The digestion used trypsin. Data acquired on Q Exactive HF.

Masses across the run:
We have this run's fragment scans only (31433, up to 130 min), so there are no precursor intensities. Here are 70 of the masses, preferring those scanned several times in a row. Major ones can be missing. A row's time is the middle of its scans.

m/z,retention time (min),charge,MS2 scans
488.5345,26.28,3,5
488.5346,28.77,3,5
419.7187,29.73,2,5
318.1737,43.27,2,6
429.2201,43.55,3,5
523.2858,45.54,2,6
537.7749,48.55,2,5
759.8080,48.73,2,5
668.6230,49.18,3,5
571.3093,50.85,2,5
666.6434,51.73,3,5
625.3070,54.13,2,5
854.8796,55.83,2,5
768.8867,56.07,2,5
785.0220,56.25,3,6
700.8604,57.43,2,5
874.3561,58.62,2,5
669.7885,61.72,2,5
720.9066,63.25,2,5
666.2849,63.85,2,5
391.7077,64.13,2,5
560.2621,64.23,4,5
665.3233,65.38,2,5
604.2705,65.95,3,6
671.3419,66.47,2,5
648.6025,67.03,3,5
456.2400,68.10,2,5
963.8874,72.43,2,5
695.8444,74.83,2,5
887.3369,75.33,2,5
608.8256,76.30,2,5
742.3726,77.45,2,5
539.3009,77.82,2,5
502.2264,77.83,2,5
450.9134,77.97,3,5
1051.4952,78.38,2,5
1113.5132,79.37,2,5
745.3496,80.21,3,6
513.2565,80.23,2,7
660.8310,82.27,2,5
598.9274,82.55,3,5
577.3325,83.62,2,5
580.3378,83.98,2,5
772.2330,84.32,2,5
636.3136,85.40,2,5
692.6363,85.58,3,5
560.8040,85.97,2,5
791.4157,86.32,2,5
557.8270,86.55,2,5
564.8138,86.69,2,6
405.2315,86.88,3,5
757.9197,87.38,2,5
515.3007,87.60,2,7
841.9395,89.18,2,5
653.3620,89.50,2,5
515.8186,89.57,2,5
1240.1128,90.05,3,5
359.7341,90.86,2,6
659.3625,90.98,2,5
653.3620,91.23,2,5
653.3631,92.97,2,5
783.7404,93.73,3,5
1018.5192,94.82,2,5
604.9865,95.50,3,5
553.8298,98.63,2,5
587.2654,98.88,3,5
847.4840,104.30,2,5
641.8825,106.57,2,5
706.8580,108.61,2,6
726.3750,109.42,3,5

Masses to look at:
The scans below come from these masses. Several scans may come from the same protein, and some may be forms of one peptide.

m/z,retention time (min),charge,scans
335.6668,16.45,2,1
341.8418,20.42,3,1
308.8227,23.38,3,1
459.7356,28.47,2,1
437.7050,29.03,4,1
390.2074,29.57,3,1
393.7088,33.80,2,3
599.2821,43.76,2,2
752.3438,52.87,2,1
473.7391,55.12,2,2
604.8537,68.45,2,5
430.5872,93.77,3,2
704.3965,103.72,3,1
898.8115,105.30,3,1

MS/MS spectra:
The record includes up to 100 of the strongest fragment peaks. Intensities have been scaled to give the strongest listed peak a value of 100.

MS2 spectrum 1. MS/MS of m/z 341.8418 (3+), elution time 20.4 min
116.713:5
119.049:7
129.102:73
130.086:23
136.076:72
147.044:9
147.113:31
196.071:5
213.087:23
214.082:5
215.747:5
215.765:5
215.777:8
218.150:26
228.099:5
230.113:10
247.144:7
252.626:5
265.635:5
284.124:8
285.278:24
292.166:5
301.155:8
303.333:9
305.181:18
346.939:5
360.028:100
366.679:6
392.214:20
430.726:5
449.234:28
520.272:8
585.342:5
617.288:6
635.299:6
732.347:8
Fragment ions: 147.11 -> y1 +K, 218.15 -> y2 +A, 305.18 -> y3 +S, 392.21 -> y4 +S, 449.23 -> y5 +G, 520.27 -> y6 +A, 635.30 -> y7 +D, 732.35 -> y8 +P, 366.68 -> y8 2+, 430.73 -> y9 2+ +K, 292.17 -> b2 +YK, 252.63 -> b4 2+ +PD, 129.10 -> y1-H2O, 130.09 -> y1-NH3, 617.29 -> y7-H2O, 213.09 -> int(PD), 284.12 -> int(PDA), 136.08 -> imm. Y
Leading candidate: YKPDAGSSAK (confident)

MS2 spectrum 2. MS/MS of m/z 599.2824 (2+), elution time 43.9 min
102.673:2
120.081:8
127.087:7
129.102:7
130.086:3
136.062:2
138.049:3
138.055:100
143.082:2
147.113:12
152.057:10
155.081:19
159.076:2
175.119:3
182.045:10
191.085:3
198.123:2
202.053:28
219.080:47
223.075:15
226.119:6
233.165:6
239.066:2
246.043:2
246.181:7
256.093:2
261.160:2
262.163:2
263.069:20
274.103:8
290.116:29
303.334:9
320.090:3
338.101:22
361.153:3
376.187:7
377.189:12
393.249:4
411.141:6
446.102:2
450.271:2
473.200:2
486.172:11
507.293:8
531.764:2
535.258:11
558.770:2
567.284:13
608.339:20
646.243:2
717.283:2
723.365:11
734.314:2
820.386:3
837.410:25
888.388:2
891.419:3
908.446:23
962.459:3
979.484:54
Fragment ions: 147.11 -> y1 +K, 246.18 -> y2 +V, 393.25 -> y3 +F, 450.27 -> y4 +G, 507.29 -> y5 +G, 608.34 -> y6 +T, 723.37 -> y7 +D, 837.41 -> y8 +N, 908.45 -> y9 +A, 979.48 -> y10 +A, 219.08 -> b2 +AM[+15.9949], 290.12 -> b3 +A, 361.15 -> b4 +A, 129.10 -> y1-H2O, 130.09 -> y1-NH3, 820.39 -> y8-NH3, 891.42 -> y9-NH3, 962.46 -> y10-NH3, 155.08 -> b2-CH4SO, 226.12 -> b3-CH4SO, 888.39 -> b10-CH4SO, 191.09 -> a2, 567.28 -> prec-CH4SO 2+, 143.08 -> int(AA), 159.08 -> int(TG), 256.09 -> int(DTG-H2O), 274.10 -> int(DTG), 120.08 -> imm. F
Leading candidate: AM[+15.9949]AANDTGGFVK (confident)

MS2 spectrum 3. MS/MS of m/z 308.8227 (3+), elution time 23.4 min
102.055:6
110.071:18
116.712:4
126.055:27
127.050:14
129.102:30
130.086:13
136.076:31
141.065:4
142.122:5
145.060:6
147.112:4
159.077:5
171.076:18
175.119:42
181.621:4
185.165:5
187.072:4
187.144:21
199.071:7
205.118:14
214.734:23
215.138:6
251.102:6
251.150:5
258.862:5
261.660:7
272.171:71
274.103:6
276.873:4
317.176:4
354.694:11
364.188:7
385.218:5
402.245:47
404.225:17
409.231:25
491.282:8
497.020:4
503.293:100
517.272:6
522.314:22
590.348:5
Fragment ions: 175.12 -> y1 +R, 272.17 -> y2 +P, 409.23 -> y3 +H, 205.12 -> y3 2+, 522.31 -> y4 +L, 261.66 -> y4 2+, 354.69 -> y6 2+ +GE, 274.10 -> b3 +ESG, 317.18 -> y5-H2O 2+, 199.07 -> b2-H2O, 102.06 -> a1, 110.07 -> imm. H
Leading candidate: ESGELHPR (confident)

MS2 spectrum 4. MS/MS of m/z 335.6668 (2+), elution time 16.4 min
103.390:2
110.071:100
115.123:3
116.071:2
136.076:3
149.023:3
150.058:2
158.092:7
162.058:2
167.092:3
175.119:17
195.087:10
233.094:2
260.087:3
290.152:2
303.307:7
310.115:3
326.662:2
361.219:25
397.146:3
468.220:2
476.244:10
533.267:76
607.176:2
Fragment ions: 476.24 -> y5, 533.27 -> y6 +G, 195.09 -> b2 +HG, 167.09 -> a2, 326.66 -> prec-H2O 2+, 110.07 -> imm. H
Leading candidate: HGQSGGK (tentative)

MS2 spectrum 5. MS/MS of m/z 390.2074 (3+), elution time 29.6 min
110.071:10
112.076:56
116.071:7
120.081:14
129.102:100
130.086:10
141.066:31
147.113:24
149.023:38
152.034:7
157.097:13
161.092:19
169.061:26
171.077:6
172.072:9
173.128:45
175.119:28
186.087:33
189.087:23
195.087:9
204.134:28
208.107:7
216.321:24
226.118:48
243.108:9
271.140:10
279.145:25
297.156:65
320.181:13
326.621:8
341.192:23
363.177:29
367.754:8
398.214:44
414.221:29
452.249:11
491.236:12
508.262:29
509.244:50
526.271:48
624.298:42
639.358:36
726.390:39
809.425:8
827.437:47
Fragment ions: 147.11 -> y1 +K, 204.13 -> y2 +G, 341.19 -> y3 +H, 398.21 -> y4 +G, 526.27 -> y5 +Q, 639.36 -> y6 +L, 320.18 -> y6 2+, 726.39 -> y7 +S, 827.44 -> y8 +T, 414.22 -> y8 2+, 186.09 -> b2 +AN, 243.11 -> b3 +G, 129.10 -> y1-H2O, 130.09 -> y1-NH3, 509.24 -> y5-NH3, 809.43 -> y8-H2O, 169.06 -> b2-NH3, 271.14 -> int(NGV), 110.07 -> imm. H
Leading candidate: ANGVTSLQGHGK (confident)

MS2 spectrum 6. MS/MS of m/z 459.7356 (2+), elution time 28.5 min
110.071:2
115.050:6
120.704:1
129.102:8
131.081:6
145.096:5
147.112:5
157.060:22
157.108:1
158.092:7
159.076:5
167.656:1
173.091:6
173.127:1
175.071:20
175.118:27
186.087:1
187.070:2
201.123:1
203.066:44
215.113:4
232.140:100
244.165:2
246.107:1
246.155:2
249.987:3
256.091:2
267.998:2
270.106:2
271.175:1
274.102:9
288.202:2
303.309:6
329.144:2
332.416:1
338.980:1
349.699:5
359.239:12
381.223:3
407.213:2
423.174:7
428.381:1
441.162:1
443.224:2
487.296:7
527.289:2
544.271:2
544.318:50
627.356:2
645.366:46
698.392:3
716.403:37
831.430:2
Fragment ions: 175.12 -> y1 +R, 288.20 -> y2 +L, 359.24 -> y3 +A, 487.30 -> y4 +Q, 544.32 -> y5 +G, 645.37 -> y6 +T, 716.40 -> y7 +A, 831.43 -> y8 +D, 203.07 -> b2 +SD, 274.10 -> b3 +A, 157.11 -> y1-H2O, 158.09 -> y1-NH3, 271.18 -> y2-NH3, 527.29 -> y5-NH3, 627.36 -> y6-H2O, 698.39 -> y7-H2O, 349.70 -> y7-H2O 2+, 407.21 -> y8-H2O 2+, 256.09 -> b3-H2O, 175.07 -> a2, 246.11 -> a3, 131.08 -> int(TG-CO), 145.10 -> int(AT-CO), 159.08 -> int(TG), 173.09 -> int(AT), 186.09 -> int(GQ), 187.07 -> int(DA)
Leading candidate: SDATGQALR (confident)

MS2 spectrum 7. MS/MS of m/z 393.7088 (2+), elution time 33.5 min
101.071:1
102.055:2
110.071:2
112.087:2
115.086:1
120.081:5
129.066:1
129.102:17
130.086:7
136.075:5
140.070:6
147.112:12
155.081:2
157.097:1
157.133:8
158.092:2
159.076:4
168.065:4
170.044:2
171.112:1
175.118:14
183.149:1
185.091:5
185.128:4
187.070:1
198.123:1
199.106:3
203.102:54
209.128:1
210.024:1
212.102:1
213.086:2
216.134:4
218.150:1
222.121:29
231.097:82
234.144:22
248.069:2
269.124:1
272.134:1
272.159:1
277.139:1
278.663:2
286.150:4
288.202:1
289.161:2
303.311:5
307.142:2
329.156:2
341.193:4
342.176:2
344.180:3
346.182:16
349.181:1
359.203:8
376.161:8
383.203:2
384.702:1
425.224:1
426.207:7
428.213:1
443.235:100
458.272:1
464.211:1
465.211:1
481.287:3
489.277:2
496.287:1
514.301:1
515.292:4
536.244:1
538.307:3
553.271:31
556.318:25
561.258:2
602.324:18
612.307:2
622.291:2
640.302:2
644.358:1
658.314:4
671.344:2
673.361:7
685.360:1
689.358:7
Fragment ions: 175.12 -> y1 +R, 289.16 -> y2 +N, 346.18 -> y3 +G, 443.24 -> y4 +P, 222.12 -> y4 2+, 556.32 -> y5 +L, 278.66 -> y5 2+, 685.36 -> y6 +E, 231.10 -> b2 +TE, 344.18 -> b3 +L, 158.09 -> y1-NH3, 272.13 -> y2-NH3, 329.16 -> y3-NH3, 425.22 -> y4-H2O, 426.21 -> y4-NH3, 213.09 -> b2-H2O, 203.10 -> a2, 384.70 -> prec-H2O 2+, 155.08 -> int(PG), 269.12 -> int(PGN), 102.06 -> imm. E, 112.09 -> imm. R-NH3
Leading candidate: TELPGNR (confident)

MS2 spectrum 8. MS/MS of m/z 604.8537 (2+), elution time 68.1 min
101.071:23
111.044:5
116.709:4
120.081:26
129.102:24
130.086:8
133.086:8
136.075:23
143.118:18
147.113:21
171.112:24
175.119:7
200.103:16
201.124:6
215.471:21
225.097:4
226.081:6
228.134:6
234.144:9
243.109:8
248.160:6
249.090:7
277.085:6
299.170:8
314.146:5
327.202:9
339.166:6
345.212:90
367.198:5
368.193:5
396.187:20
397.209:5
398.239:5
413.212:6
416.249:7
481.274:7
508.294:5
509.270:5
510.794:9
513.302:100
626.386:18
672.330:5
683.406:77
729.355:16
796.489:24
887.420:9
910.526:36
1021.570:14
Fragment ions: 147.11 -> y1 +K, 248.16 -> y2 +T, 345.21 -> y3 +P, 416.25 -> y4 +A, 513.30 -> y5 +P, 626.39 -> y6 +L, 683.41 -> y7 +G, 796.49 -> y8 +L, 910.53 -> y9 +N, 171.11 -> b2 +VA, 299.17 -> b3 +Q, 413.21 -> b4 +N, 129.10 -> y1-H2O, 130.09 -> y1-NH3, 327.20 -> y3-H2O, 398.24 -> y4-H2O, 1021.57 -> y10-NH3, 510.79 -> y10-H2O 2+, 396.19 -> b4-NH3, 509.27 -> b5-NH3, 143.12 -> a2, 200.10 -> int(AQ), 228.13 -> int(NL), 243.11 -> int(QN), 314.15 -> int(AQN), 367.20 -> int(PAPT), 101.07 -> imm. Q
Leading candidate: VAQNLGLPAPTK (confident)

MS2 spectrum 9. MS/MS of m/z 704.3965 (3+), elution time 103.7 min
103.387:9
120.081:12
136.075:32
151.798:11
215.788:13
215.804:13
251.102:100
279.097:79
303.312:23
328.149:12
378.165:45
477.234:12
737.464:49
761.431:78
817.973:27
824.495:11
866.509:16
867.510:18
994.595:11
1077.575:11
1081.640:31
Fragment ions: 737.46 -> y7, 866.51 -> y8 +E, 994.60 -> y9 +K, 1081.64 -> y10 +S, 761.43 -> y14 2+, 817.97 -> y15 2+ +L, 867.51 -> y16 2+ +V, 279.10 -> b2 +DY, 378.17 -> b3 +V, 477.23 -> b4 +V, 251.10 -> a2, 328.15 -> int(PET), 136.08 -> imm. Y
Leading candidate: DYVVLPETISKEPLGPVVR (fairly confident)

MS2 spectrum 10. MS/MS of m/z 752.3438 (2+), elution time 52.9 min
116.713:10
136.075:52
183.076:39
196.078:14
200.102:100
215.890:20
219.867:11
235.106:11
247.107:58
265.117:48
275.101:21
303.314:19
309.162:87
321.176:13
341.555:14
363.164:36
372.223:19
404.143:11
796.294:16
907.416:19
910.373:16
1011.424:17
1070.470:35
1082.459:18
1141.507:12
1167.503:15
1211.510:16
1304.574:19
Fragment ions: 372.22 -> y4, 907.42 -> y8, 1070.47 -> y9 +Y, 1141.51 -> y10 +A, 1304.57 -> y11 +Y, 200.10 -> b2 +AQ, 363.16 -> b3 +Y, 183.08 -> b2-NH3, 235.11 -> int(YA), 136.08 -> imm. Y
Leading candidate: AQYAYYDQQ[+0.9840]GPAK (tentative) / AQYAYYDQ[+0.9840]QGPAK (doubtful)

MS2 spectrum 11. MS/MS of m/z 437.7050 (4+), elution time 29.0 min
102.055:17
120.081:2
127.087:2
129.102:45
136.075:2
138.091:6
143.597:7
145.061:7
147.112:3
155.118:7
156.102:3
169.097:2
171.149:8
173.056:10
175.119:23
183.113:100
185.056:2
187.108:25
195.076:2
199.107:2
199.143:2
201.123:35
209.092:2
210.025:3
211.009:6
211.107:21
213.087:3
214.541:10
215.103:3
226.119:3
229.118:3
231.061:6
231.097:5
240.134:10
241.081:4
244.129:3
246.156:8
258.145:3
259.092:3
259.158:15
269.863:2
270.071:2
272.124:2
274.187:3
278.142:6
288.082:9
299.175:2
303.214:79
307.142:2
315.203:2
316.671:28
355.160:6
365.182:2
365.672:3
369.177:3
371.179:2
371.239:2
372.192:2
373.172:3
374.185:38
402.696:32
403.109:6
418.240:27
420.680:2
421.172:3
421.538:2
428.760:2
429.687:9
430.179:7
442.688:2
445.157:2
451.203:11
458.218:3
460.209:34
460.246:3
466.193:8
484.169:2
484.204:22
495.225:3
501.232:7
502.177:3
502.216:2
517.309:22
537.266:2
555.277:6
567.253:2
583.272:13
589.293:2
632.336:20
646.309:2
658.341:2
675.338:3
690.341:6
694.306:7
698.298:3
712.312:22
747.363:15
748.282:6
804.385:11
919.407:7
Fragment ions: nothing assigned
Leading candidate: unidentified

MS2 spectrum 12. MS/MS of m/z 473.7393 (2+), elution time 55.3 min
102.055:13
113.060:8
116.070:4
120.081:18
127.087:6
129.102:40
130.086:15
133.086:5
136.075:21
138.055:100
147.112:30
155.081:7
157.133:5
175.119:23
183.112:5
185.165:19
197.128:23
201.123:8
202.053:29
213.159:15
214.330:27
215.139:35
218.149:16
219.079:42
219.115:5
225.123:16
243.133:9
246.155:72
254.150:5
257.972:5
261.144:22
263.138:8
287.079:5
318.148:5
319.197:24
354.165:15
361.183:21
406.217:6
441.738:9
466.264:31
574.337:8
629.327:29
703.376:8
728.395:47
Fragment ions: 147.11 -> y1 +K, 218.15 -> y2 +A, 319.20 -> y3 +T, 466.26 -> y4 +F, 629.33 -> y5 +Y, 728.40 -> y6 +V, 219.08 -> b2 +AM[+15.9949], 318.15 -> b3 +V, 129.10 -> y1-H2O, 130.09 -> y1-NH3, 201.12 -> y2-NH3, 225.12 -> y4-NH3 2+, 155.08 -> b2-CH4SO, 254.15 -> b3-CH4SO, 441.74 -> prec-CH4SO 2+, 120.08 -> imm. F, 136.08 -> imm. Y
Leading candidate: AM[+15.9949]VYFTAK (confident)

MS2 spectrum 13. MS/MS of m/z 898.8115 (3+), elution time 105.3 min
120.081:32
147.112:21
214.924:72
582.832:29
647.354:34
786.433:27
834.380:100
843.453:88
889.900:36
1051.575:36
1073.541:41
Fragment ions: 147.11 -> y1 +K, 786.43 -> y8, 843.45 -> y9 +G, 1073.54 -> y11 +TE, 1051.58 -> b11, 582.83 -> b12 2+ +I, 647.35 -> b13 2+ +E
Leading candidate: AALDDKGLPVAIEAVSATEGPTEAIAGK (fairly confident)

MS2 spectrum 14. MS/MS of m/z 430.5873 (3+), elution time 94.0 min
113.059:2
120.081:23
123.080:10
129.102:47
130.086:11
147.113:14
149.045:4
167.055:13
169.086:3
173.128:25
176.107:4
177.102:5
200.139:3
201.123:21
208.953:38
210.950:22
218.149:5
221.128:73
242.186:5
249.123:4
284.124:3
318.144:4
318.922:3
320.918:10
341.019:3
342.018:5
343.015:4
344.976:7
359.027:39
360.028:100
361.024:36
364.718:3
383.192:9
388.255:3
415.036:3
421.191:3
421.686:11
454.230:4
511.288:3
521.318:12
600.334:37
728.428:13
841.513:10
Fragment ions: 147.11 -> y1 +K, 218.15 -> y2 +A, 388.26 -> y4 +AV, 600.33 -> y6 +PD, 728.43 -> y7 +K, 364.72 -> y7 2+, 841.51 -> y8 +I, 521.32 -> y10 2+ +SI, 249.12 -> b2 +TF, 129.10 -> y1-H2O, 130.09 -> y1-NH3, 200.14 -> y2-H2O, 201.12 -> y2-NH3, 318.14 -> b3-H2O, 221.13 -> a2, 284.12 -> int(PDA), 383.19 -> int(PDAV), 454.23 -> int(PDAVA), 120.08 -> imm. F
Leading candidate: TFSIIKPDAVAK (fairly confident)

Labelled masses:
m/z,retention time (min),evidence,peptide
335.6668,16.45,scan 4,HGQSGGK (uncertain)
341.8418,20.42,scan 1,YKPDAGSSAK
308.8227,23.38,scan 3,ESGELHPR
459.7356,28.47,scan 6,SDATGQALR
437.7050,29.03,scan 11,no label
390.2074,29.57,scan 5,ANGVTSLQGHGK
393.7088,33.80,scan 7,TELPGNR
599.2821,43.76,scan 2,AM[+15.9949]AANDTGGFVK
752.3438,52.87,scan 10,AQYAYYDQQ[+0.9840]GPAK (only a guess)
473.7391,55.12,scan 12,AM[+15.9949]VYFTAK
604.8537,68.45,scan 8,VAQNLGLPAPTK
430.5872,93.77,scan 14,TFSIIKPDAVAK
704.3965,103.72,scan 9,DYVVLPETISKEPLGPVVR
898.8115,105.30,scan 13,AALDDKGLPVAIEAVSATEGPTEAIAGK